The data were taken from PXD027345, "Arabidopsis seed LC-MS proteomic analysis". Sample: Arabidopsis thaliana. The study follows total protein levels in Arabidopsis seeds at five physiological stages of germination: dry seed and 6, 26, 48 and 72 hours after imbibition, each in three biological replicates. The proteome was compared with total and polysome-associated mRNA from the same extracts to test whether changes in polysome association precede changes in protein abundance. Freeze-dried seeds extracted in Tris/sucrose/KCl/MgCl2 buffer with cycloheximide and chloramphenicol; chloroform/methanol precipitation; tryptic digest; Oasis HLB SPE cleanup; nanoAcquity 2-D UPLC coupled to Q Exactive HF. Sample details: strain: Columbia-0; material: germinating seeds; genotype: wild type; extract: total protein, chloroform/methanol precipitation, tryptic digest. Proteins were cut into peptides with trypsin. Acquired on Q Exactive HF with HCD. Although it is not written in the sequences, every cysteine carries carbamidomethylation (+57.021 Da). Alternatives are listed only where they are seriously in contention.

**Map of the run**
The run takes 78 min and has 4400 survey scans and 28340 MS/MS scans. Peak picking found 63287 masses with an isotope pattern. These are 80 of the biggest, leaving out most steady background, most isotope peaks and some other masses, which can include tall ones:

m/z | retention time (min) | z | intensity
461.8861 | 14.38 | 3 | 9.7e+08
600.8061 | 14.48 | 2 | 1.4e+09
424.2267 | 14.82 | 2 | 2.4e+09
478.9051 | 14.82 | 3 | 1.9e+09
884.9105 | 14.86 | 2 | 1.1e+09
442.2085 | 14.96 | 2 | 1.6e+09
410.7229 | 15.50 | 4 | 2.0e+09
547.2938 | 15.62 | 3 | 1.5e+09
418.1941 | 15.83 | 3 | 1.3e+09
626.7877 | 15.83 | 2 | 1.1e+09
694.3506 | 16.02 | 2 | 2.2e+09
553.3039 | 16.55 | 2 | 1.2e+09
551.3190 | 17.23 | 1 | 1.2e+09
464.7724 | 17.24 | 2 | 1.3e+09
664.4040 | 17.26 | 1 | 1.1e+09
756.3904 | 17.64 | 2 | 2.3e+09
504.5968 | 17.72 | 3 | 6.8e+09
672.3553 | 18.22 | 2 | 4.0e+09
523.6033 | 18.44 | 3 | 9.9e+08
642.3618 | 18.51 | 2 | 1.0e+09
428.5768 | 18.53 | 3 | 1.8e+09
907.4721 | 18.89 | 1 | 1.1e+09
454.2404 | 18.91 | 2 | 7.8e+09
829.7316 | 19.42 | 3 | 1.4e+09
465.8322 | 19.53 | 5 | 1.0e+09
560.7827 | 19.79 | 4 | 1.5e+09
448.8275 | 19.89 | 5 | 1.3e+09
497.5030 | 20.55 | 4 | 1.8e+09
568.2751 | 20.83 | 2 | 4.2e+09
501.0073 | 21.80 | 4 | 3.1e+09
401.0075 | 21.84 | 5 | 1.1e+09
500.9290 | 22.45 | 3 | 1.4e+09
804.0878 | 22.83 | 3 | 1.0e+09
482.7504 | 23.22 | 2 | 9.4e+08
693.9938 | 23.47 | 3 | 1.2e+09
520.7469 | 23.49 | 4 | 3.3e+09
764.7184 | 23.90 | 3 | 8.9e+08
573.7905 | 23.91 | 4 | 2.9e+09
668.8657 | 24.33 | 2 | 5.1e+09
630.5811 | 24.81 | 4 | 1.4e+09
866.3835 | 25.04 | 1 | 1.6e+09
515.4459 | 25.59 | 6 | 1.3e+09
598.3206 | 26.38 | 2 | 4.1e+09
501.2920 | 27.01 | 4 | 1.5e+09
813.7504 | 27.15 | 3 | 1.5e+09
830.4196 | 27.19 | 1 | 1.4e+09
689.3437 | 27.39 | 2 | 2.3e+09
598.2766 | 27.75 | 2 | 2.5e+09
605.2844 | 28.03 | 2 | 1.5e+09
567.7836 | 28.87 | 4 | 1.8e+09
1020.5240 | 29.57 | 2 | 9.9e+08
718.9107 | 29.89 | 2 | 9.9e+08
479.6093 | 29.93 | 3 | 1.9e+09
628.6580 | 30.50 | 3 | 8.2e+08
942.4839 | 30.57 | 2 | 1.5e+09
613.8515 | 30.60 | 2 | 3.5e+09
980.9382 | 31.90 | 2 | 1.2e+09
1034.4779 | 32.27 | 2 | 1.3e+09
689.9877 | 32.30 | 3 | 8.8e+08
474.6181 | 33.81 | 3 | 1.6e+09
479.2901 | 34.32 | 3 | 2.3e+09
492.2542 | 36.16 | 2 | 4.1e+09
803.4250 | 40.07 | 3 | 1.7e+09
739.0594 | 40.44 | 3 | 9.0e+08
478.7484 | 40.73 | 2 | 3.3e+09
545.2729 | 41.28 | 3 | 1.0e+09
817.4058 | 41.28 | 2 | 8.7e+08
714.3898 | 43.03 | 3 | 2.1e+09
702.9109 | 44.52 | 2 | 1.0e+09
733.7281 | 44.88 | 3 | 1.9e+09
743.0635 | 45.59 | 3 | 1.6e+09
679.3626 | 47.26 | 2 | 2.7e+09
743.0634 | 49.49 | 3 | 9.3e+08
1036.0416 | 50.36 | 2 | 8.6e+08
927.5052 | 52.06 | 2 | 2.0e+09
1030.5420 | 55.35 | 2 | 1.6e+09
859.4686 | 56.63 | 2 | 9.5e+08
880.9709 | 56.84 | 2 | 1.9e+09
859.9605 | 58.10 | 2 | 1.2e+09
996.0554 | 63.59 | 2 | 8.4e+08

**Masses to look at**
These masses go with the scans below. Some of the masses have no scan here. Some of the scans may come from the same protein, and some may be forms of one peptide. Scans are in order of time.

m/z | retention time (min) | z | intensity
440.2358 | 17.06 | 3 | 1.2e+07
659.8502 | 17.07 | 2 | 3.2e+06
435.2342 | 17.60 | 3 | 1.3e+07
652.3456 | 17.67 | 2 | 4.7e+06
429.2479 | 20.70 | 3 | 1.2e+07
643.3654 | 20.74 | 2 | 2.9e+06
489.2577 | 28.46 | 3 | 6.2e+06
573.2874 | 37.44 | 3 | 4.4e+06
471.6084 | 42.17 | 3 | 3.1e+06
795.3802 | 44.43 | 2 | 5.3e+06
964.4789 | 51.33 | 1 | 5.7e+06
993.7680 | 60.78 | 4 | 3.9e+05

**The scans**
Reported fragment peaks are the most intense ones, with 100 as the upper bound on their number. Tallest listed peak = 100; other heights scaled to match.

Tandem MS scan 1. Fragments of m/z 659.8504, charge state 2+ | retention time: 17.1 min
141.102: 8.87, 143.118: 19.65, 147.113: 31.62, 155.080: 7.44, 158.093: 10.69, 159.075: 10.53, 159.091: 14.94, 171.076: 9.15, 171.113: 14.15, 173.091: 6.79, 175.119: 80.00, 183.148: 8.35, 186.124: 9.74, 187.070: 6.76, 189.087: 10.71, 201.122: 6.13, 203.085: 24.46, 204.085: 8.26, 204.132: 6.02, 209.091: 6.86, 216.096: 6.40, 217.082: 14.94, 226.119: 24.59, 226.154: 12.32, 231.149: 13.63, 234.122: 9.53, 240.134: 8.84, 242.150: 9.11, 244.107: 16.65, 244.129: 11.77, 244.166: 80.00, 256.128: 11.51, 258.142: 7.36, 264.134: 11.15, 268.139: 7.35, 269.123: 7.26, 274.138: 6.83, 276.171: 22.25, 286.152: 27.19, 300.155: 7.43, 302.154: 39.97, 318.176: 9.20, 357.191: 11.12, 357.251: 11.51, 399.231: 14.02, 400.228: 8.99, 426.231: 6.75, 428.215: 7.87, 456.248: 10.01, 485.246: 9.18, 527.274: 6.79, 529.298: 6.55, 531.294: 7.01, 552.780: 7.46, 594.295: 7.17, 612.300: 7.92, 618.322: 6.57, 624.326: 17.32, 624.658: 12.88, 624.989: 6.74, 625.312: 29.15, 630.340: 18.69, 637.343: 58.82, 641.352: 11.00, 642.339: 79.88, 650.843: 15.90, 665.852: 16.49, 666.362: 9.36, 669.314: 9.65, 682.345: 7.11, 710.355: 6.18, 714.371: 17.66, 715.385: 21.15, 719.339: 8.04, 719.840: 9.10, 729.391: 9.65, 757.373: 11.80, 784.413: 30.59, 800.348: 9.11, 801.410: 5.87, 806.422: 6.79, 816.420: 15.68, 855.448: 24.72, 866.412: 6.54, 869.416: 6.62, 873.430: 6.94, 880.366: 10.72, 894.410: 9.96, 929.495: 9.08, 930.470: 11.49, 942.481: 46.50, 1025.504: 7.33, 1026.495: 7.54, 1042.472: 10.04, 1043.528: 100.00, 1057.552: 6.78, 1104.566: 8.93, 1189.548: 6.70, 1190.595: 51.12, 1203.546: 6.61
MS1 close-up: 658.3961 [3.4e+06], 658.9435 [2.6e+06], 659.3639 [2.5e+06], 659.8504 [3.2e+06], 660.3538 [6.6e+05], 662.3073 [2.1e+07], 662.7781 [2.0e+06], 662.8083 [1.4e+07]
Ranked matches:
1) KFTSAFPHVER (99%)
Annotation: 175.119 [y_1], 637.343 [y_5], 784.413 [y_6], 855.448 [y_7], 942.481 [y_8], 1043.528 [y_9], 1190.595 [y_10], 276.171 [b_2], 158.093 [y_1-NH3], 286.152 [y_2-H2O], 1026.495 [y_9-NH3], 650.843 [parent-H2O^2+]

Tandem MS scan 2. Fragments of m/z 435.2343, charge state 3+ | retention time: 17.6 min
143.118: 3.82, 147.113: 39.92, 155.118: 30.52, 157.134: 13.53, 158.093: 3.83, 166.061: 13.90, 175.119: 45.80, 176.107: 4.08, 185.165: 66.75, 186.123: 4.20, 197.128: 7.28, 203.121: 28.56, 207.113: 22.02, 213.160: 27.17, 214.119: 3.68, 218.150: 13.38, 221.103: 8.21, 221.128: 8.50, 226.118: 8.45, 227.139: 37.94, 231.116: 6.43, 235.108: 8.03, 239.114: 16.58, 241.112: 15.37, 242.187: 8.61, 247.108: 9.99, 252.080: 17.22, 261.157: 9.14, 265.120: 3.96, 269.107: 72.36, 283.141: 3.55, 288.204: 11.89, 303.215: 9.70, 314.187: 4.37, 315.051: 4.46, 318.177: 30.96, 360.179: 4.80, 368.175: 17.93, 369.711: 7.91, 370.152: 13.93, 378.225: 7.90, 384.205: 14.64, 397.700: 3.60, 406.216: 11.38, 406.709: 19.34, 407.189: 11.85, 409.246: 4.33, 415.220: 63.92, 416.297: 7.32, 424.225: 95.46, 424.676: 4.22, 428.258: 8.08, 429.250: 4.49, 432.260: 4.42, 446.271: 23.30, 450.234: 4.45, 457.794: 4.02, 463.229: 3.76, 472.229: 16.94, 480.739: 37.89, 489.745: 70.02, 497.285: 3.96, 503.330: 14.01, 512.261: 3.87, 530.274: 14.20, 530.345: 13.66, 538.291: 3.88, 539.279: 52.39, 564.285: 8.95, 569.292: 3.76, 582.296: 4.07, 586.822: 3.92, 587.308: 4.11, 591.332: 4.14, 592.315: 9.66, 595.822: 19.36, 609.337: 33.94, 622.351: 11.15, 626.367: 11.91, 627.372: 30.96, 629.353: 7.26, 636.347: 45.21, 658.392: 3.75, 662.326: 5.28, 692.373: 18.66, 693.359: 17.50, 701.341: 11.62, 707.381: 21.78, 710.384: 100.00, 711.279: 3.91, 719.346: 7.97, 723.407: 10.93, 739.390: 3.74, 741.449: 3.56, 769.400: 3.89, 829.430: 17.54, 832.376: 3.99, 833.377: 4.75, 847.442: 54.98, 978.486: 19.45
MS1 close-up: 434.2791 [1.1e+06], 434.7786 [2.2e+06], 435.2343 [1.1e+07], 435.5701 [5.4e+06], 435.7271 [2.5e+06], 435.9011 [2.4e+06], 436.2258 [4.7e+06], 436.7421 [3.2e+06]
Ranked matches:
1) (ac)-ALVMHTYKGNK (99%)
Annotation: 147.113 [y_1], 261.157 [y_2], 318.177 [y_3], 446.271 [y_4], 609.337 [y_5], 710.384 [y_6], 847.442 [y_7], 424.225 [y_7^2+], 978.486 [y_8], 489.745 [y_8^2+], 539.279 [y_9^2+], 595.822 [y_10^2+], 227.139 [b_2], 429.250 [y_4-NH3], 592.315 [y_5-NH3], 692.373 [y_6-H2O], 693.359 [y_6-NH3], 829.430 [y_7-H2O], 415.220 [y_7-H2O^2+], 480.739 [y_8-H2O^2+], 530.274 [y_9-H2O^2+], 586.822 [y_10-H2O^2+], 587.308 [y_10-NH3^2+], 185.165 [int. LV-CO], 186.123 [int. KG], 203.121 [int. VM-CO], 213.160 [int. LV], 221.103 [int. HT-H2O], 231.116 [int. VM], 239.114 [int. HT], 241.112 [int. MH-CO], 247.108 [int. TY-H2O], 265.120 [int. TY], 269.107 [int. MH], 368.175 [int. VMH], 370.152 [int. MHT], 450.234 [int. TYKG], 463.229 [int. YKGN]

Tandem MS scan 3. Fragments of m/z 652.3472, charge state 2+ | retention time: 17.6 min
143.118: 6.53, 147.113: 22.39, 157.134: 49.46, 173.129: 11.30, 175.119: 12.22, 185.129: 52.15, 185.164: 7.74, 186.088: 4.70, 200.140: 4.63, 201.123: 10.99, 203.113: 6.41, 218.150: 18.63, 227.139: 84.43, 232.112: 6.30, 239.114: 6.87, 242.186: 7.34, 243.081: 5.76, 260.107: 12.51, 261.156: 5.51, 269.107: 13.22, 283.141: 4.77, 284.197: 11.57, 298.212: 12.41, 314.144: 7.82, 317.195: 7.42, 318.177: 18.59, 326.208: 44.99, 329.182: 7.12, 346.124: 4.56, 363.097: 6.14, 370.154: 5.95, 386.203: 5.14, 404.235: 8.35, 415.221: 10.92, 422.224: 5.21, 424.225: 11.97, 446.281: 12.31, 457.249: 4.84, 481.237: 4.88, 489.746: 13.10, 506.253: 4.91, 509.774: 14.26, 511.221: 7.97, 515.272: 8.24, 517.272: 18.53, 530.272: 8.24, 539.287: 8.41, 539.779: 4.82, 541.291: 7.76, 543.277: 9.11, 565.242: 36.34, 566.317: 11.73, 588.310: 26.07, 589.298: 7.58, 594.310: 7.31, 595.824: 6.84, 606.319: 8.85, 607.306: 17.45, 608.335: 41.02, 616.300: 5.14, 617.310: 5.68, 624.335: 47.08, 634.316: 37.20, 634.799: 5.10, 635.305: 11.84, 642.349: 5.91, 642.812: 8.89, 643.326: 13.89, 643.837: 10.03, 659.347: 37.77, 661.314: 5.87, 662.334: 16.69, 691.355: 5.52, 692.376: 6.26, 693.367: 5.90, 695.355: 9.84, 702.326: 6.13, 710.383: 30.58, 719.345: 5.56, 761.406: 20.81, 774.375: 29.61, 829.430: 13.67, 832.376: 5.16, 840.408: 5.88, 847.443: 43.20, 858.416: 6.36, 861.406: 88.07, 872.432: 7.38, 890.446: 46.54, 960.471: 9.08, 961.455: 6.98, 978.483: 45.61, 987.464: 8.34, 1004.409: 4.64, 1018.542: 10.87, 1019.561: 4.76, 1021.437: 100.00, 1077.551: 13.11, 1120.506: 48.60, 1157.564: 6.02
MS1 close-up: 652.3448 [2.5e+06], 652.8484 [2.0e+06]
The same neutral mass as scan 2, in a different charge state and at about the same time. Recurring here: scan 2's y_2, y_3, y_6, y_7, y_7^2+, y_8, y_8^2+ and y_10^2+.
Ranked matches:
1) (ac)-ALVMHTYKGNK (99%)
Annotation: 147.113 [y_1], 261.156 [y_2], 318.177 [y_3], 710.383 [y_6], 847.443 [y_7], 424.225 [y_7^2+], 978.483 [y_8], 489.746 [y_8^2+], 1077.551 [y_9], 595.824 [y_10^2+], 227.139 [b_2], 326.208 [b_3], 457.249 [b_4], 594.310 [b_5], 695.355 [b_6], 858.416 [b_7], 692.376 [y_6-H2O], 829.430 [y_7-H2O], 415.221 [y_7-H2O^2+], 960.471 [y_8-H2O], 961.455 [y_8-NH3], 481.237 [y_8-NH3^2+], 530.272 [y_9-H2O^2+], 840.408 [b_7-H2O], 298.212 [a_3], 643.837 [parent-NH3^2+], 370.154 [int. MHT]
Another precursor seems to contribute: AIVCSDAAAEAAR (2+), giving 175.119 [y_1], 185.129 [b_2], 284.197 [b_3], 317.195 [y_3], 517.272 [y_5], 588.310 [y_6], 659.347 [y_7], 774.375 [y_8], 861.406 [y_9], 1021.437 [y_10], 1120.506 [y_11]

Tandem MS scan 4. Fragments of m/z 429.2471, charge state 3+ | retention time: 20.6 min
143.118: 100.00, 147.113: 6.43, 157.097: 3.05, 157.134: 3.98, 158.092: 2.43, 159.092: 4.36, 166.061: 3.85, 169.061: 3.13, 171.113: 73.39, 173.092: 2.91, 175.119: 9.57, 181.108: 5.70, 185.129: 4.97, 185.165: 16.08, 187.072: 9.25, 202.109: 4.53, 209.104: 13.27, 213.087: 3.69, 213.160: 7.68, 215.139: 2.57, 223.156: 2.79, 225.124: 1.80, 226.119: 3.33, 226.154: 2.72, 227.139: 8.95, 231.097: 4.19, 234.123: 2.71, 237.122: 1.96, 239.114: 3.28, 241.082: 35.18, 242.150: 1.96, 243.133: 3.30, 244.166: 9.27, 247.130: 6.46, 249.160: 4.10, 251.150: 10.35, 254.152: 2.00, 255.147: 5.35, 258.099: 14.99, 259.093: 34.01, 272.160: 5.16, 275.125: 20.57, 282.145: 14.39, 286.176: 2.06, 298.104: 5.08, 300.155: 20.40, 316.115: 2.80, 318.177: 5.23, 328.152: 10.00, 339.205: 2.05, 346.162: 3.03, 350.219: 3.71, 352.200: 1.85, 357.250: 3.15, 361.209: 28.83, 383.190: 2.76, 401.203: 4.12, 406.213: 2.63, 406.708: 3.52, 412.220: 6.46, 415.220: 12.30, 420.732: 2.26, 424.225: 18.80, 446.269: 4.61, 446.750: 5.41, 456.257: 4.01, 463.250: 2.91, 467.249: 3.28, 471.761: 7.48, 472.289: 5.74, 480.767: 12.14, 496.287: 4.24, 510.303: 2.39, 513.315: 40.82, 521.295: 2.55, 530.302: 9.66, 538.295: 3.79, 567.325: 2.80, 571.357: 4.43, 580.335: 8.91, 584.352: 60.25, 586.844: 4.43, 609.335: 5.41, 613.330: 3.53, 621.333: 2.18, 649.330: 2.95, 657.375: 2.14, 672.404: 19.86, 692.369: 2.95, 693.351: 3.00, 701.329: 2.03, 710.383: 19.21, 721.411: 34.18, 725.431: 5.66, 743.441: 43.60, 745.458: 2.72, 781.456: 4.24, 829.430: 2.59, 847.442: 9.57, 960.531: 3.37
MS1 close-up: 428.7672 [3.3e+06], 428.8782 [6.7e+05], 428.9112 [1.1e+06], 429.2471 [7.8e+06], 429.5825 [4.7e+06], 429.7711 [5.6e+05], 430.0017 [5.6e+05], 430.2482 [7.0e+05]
Ranked matches:
1) (ac)-ALVIHTYKGNK (65%)
2) (ac)-ALVLHTYKGNK (25%)
Annotation, taking the likeliest candidate: 147.113 [y_1], 318.177 [y_3], 446.269 [y_4], 609.335 [y_5], 710.383 [y_6], 847.442 [y_7], 424.225 [y_7^2+], 960.531 [y_8], 480.767 [y_8^2+], 530.302 [y_9^2+], 586.844 [y_10^2+], 227.139 [b_2], 339.205 [b_6^2+], 420.732 [b_7^2+], 692.369 [y_6-H2O], 693.351 [y_6-NH3], 829.430 [y_7-H2O], 415.220 [y_7-H2O^2+], 471.761 [y_8-H2O^2+], 521.295 [y_9-H2O^2+]

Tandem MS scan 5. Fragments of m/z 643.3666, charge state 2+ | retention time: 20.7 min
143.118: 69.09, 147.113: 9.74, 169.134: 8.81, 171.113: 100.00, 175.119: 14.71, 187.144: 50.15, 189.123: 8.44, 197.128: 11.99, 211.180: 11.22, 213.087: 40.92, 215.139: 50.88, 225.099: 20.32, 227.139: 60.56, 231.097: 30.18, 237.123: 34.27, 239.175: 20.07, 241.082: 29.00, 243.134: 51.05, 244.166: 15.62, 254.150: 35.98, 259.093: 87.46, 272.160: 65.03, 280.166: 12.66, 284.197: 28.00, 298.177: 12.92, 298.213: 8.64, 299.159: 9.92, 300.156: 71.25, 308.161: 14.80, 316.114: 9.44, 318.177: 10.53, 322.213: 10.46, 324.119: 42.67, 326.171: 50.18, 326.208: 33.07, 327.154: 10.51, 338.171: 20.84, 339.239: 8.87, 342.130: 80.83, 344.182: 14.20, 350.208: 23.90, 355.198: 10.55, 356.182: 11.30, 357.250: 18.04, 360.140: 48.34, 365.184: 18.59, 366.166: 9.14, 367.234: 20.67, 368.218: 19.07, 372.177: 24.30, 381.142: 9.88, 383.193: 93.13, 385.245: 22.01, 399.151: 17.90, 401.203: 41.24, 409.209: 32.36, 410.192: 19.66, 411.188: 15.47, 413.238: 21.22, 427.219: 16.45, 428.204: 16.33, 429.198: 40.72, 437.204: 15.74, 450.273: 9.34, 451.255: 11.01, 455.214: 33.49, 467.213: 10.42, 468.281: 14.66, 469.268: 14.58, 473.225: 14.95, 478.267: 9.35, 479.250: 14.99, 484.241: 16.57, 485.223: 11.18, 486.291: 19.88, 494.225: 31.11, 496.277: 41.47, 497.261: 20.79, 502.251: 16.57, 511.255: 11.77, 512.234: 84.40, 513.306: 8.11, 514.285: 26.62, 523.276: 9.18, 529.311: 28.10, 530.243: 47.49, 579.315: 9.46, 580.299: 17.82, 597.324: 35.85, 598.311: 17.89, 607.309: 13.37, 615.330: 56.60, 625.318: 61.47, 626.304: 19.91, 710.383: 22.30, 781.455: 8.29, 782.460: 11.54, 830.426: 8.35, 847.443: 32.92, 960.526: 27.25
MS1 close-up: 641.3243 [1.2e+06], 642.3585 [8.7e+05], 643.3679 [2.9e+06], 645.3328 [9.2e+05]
Ranked matches:
1) (ac)-ALVIHTYKGNK (65%)
2) (ac)-ALVLHTYKGNK (25%)
Annotation, taking the likeliest candidate: 147.113 [y_1], 318.177 [y_3], 710.383 [y_6], 847.443 [y_7], 960.526 [y_8], 227.139 [b_2], 326.208 [b_3], 298.213 [a_3]

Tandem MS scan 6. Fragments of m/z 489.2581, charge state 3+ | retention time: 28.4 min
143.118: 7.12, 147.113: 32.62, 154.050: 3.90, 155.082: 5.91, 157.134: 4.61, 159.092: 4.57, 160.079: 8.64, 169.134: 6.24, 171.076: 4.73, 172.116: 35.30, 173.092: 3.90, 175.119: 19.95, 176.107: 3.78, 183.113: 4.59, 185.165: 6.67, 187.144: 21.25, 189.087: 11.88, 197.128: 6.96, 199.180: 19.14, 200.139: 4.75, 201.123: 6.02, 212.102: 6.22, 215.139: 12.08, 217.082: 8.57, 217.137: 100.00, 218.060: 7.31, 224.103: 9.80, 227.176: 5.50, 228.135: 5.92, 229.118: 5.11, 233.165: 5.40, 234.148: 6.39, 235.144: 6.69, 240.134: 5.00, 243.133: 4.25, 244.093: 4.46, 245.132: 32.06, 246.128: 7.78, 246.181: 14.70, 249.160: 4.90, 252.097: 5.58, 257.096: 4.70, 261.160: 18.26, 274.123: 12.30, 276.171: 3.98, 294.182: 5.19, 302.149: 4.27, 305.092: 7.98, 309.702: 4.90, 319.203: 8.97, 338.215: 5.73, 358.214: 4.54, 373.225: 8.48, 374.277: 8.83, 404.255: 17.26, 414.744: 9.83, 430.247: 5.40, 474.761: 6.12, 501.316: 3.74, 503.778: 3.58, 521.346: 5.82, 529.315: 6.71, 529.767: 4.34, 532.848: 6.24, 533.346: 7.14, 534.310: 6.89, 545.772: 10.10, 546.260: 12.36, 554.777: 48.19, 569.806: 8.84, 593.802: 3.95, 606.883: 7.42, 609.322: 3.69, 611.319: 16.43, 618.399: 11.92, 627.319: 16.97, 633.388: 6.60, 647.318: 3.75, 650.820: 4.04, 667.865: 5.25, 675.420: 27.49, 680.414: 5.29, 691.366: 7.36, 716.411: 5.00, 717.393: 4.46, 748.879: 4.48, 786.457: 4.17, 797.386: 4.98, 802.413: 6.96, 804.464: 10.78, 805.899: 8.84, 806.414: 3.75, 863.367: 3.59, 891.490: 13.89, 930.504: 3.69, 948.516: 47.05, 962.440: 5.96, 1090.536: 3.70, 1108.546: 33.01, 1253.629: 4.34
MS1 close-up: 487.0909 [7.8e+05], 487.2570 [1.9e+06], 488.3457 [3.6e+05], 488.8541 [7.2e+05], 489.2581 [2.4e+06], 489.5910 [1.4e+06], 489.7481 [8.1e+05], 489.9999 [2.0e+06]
Ranked matches:
1) MLICGSEGPFKVK (99%)
Annotation: 147.113 [y_1], 246.181 [y_2], 374.277 [y_3], 521.346 [y_4], 618.399 [y_5], 309.702 [y_5^2+], 675.420 [y_6], 338.215 [y_6^2+], 804.464 [y_7], 891.490 [y_8], 948.516 [y_9], 474.761 [y_9^2+], 1108.546 [y_10], 554.777 [y_10^2+], 611.319 [y_11^2+], 667.865 [y_12^2+], 245.132 [b_2], 358.214 [b_3], 786.457 [y_7-H2O], 930.504 [y_9-H2O], 1090.536 [y_10-H2O], 545.772 [y_10-H2O^2+], 546.260 [y_10-NH3^2+], 217.137 [a_2], 155.082 [int. GP], 189.087 [int. SE-CO], 199.180 [int. LI-CO], 217.082 [int. SE], 218.060 [int. CG], 227.176 [int. LI], 246.128 [int. IC-CO], 274.123 [int. IC], 276.171 [int. FK], 302.149 [int. GPF], 305.092 [int. CGS], 373.225 [int. PFK], 430.247 [int. GPFK]

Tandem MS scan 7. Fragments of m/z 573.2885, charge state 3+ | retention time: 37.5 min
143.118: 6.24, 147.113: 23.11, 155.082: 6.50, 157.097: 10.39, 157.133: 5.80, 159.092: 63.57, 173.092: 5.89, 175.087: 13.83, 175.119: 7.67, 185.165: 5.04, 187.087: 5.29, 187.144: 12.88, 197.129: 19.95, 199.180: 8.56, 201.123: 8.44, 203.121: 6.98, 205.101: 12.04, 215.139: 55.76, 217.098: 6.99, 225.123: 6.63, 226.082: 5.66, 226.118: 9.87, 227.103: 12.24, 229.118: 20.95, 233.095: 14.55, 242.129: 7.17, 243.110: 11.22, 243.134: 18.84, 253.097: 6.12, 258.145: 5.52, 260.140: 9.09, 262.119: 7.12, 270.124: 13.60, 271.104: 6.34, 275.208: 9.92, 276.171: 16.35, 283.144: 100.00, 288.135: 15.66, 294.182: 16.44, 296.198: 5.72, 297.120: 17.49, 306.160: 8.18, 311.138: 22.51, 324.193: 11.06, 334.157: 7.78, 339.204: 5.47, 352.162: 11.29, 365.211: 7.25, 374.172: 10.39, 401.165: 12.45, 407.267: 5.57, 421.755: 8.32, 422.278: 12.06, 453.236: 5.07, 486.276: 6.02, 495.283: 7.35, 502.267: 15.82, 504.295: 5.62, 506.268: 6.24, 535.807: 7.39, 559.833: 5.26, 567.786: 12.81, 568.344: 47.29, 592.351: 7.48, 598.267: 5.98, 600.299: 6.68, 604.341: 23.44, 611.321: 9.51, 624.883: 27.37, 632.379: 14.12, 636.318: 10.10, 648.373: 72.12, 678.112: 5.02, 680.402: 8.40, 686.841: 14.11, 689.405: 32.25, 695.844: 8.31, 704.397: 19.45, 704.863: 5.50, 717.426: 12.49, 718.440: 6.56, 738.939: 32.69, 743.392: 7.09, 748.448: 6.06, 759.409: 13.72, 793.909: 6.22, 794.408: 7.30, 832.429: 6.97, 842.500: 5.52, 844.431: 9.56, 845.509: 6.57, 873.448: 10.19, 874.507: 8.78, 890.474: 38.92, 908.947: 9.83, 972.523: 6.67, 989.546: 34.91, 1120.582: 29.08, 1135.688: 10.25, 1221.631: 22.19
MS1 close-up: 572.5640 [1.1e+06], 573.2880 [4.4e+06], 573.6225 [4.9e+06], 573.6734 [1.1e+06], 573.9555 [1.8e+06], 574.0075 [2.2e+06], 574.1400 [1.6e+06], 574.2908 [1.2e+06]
Ranked matches:
1) YFWTMVNQPEFKK (99%)
Annotation: 147.113 [y_1], 275.208 [y_2], 422.278 [y_3], 648.373 [y_5], 890.474 [y_7], 989.546 [y_8], 1120.582 [y_9], 1221.631 [y_10], 611.321 [y_10^2+], 311.138 [b_2], 598.267 [b_4], 759.409 [y_6-NH3], 873.448 [y_7-NH3], 972.523 [y_8-NH3], 695.844 [y_11-NH3^2+], 283.144 [a_2], 374.172 [int. PEF], 502.267 [int. PEFK], 159.092 [W immonium]

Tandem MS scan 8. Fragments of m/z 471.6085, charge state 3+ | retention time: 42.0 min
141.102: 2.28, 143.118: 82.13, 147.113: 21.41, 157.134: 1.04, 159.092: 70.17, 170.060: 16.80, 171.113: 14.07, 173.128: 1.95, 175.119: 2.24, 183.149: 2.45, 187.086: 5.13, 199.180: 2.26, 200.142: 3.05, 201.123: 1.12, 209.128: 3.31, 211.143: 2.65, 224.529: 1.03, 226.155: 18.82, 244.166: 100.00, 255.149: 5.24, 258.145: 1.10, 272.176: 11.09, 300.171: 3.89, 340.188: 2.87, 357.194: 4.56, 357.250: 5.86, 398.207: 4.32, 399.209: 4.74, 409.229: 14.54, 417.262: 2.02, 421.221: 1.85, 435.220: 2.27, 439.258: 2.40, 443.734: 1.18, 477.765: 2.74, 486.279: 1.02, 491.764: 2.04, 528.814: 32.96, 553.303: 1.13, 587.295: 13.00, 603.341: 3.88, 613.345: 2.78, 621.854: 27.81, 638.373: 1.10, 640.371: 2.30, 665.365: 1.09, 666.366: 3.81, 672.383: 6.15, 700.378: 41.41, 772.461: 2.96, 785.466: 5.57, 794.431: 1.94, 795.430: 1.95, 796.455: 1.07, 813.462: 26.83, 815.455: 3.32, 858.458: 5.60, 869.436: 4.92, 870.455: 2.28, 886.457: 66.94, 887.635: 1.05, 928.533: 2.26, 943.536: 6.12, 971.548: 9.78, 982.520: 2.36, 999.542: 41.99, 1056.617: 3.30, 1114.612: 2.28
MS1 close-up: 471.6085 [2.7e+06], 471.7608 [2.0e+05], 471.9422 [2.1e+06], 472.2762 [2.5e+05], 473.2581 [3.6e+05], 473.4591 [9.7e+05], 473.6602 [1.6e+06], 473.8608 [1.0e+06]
Ranked matches:
1) GLWLFRGPEIPK (99%)
Annotation: 147.113 [y_1], 244.166 [y_2], 357.250 [y_3], 640.371 [y_6], 943.536 [y_8], 1056.617 [y_9], 528.814 [y_9^2+], 621.854 [y_10^2+], 171.113 [b_2], 357.194 [b_3], 226.155 [y_2-H2O], 613.345 [y_10-NH3^2+], 143.118 [a_2], 183.149 [int. IP-CO], 211.143 [int. IP], 272.176 [int. LW-CO], 300.171 [int. LW], 340.188 [int. PEI], 417.262 [int. LFR], 603.341 [int. WLFR], 159.092 [W immonium]

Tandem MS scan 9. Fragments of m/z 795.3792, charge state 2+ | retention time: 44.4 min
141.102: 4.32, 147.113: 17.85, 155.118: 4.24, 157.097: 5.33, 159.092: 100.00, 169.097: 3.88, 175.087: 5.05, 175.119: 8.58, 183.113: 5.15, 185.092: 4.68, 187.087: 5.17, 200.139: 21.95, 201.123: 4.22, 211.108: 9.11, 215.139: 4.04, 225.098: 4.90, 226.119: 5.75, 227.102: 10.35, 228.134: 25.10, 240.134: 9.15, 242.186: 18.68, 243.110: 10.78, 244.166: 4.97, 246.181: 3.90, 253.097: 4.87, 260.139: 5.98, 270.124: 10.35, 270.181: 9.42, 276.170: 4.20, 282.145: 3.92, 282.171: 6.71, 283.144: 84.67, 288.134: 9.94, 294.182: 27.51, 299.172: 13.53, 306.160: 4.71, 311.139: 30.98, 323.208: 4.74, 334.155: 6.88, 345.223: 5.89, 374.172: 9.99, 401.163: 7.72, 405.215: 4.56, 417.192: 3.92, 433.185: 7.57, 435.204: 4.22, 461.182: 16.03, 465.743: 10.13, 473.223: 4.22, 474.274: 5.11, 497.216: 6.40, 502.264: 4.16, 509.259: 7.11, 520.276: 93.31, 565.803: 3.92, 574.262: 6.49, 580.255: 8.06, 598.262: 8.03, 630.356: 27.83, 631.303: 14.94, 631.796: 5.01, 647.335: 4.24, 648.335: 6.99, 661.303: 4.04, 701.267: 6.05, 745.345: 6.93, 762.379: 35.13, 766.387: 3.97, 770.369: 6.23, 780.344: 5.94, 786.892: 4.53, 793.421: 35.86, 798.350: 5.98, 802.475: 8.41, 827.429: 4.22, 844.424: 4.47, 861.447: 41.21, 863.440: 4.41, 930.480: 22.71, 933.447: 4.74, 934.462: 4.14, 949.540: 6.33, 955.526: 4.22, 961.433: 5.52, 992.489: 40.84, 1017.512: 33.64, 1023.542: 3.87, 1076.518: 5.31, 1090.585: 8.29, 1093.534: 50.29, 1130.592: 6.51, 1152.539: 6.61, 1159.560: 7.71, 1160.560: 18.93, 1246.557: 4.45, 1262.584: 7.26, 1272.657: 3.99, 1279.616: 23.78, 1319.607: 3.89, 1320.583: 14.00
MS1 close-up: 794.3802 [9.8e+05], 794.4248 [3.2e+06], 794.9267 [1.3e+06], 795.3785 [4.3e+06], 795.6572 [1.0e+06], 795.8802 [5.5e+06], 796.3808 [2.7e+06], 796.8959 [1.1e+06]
Against scan 7, the neutral mass is about 128.10 Da lighter. Shared peaks include scan 7's b_2, b_4 and y_1. Shifted by that mass: that scan's y_3 to 294.182 (y_2 here), y_5 to 520.276 (y_4 here), y_7 to 762.379 (y_6 here), y_8 to 861.447 (y_7 here), y_9 to 992.489 (y_8 here).
Ranked matches:
1) YFWTMVNQPEFK (99%)
Annotation: 147.113 [y_1], 294.182 [y_2], 520.276 [y_4], 648.335 [y_5], 762.379 [y_6], 861.447 [y_7], 992.489 [y_8], 1093.534 [y_9], 1279.616 [y_10], 311.139 [b_2], 497.216 [b_3], 598.262 [b_4], 276.170 [y_2-H2O], 405.215 [y_3-H2O], 502.264 [y_4-H2O], 631.303 [y_5-NH3], 745.345 [y_6-NH3], 844.424 [y_7-NH3], 1076.518 [y_9-NH3], 1262.584 [y_10-NH3], 631.796 [y_10-NH3^2+], 580.255 [b_4-H2O], 283.144 [a_2], 226.119 [int. QP], 227.102 [int. PE], 243.110 [int. NQ], 260.139 [int. WT-CO], 270.124 [int. WT-H2O], 288.134 [int. WT], 306.160 [int. FW-CO], 334.155 [int. FW], 374.172 [int. PEF], 417.192 [int. FWT-H2O], 435.204 [int. FWT], 159.092 [W immonium]

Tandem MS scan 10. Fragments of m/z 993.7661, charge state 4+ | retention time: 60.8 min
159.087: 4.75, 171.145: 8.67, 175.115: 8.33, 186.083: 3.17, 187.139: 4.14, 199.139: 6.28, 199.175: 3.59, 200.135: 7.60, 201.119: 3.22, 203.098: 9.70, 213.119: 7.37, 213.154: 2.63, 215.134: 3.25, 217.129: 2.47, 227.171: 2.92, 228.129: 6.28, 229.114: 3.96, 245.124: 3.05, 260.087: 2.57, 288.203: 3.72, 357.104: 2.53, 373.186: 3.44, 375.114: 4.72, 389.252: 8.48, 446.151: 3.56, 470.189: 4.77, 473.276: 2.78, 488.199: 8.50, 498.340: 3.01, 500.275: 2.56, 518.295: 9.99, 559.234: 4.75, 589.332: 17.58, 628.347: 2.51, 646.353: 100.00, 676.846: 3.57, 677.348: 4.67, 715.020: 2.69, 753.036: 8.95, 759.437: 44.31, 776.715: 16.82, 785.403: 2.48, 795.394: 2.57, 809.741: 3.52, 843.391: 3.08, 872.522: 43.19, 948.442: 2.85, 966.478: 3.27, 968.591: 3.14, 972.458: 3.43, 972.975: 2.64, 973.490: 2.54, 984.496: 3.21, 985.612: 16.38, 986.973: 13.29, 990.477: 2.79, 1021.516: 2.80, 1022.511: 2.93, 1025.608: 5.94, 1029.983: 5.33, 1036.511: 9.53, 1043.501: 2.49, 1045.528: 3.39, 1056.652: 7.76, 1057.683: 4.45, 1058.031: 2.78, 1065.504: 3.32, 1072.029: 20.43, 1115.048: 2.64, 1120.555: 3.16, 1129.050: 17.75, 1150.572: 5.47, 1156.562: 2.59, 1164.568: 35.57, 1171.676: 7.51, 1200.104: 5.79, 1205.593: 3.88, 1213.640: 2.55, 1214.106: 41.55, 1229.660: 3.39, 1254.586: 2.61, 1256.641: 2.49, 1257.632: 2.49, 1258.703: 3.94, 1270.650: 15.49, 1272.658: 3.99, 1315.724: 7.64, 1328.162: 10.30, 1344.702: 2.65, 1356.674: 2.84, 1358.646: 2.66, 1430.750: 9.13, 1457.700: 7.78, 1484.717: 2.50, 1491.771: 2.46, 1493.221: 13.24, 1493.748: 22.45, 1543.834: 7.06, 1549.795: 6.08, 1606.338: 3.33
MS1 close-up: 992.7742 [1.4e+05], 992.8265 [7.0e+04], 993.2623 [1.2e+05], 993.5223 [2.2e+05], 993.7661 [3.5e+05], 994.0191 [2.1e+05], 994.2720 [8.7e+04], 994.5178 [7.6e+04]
Ranked matches:
1) VVDSMTDNLRPTRAEATDVANAVLDGSDAILLGAETLR selected as M+2 (99%)
Annotation: 288.203 [y_2], 389.252 [y_3], 518.295 [y_4], 589.332 [y_5], 646.353 [y_6], 759.437 [y_7], 872.522 [y_8], 985.612 [y_9], 1056.652 [y_10], 1171.676 [y_11], 1258.703 [y_12], 1315.724 [y_13], 1430.750 [y_14], 1543.834 [y_15], 986.973 [b_18^2+], 1036.511 [b_19^2+], 1072.029 [b_20^2+], 715.020 [b_20^3+], 1129.050 [b_21^2+], 753.036 [b_21^3+], 1164.568 [b_22^2+], 776.715 [b_22^3+], 1214.106 [b_23^2+], 809.741 [b_23^3+], 1270.650 [b_24^2+], 1328.162 [b_25^2+], 1356.674 [b_26^2+], 1457.700 [b_28^2+], 1493.221 [b_29^2+], 628.347 [y_6-H2O], 1205.593 [b_23-NH3^2+], 1484.717 [b_29-NH3^2+], 260.087 [int. DGS], 375.114 [int. DGSD]

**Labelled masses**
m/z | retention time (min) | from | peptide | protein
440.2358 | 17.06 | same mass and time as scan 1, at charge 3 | KFTSAFPHVER | At1g57720
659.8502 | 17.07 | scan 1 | KFTSAFPHVER | At1g57720
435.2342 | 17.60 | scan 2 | (ac)-ALVMHTYKGNK | At1g57720
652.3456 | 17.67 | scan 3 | (ac)-ALVMHTYKGNK | At1g57720
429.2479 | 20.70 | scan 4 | (ac)-ALVIHTYKGNK (I or L uncertain) | a variant or close relative of At1g57720
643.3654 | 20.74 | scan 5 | (ac)-ALVIHTYKGNK (I or L uncertain) | a variant or close relative of At1g57720
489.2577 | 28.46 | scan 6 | MLICGSEGPFKVK | At1g57720 (or a close relative)
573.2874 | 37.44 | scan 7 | YFWTMVNQPEFKK | At1g57720
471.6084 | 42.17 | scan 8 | GLWLFRGPEIPK | At1g57720 (or a close relative)
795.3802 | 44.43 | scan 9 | YFWTMVNQPEFK | At1g57720
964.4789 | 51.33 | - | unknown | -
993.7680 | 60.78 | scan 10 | VVDSMTDNLRPTRAEATDVANAVLDGSDAILLGAETLR selected as M+2 | Pyruvate kinase (Q94KE3)

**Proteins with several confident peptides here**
- Scans 1, 2, 3, 4, 5, 6, 7, 8 and 9: 7 peptides of Probable elongation factor 1-gamma 2 (At1g57720, Q9FVT2) or of its close relatives.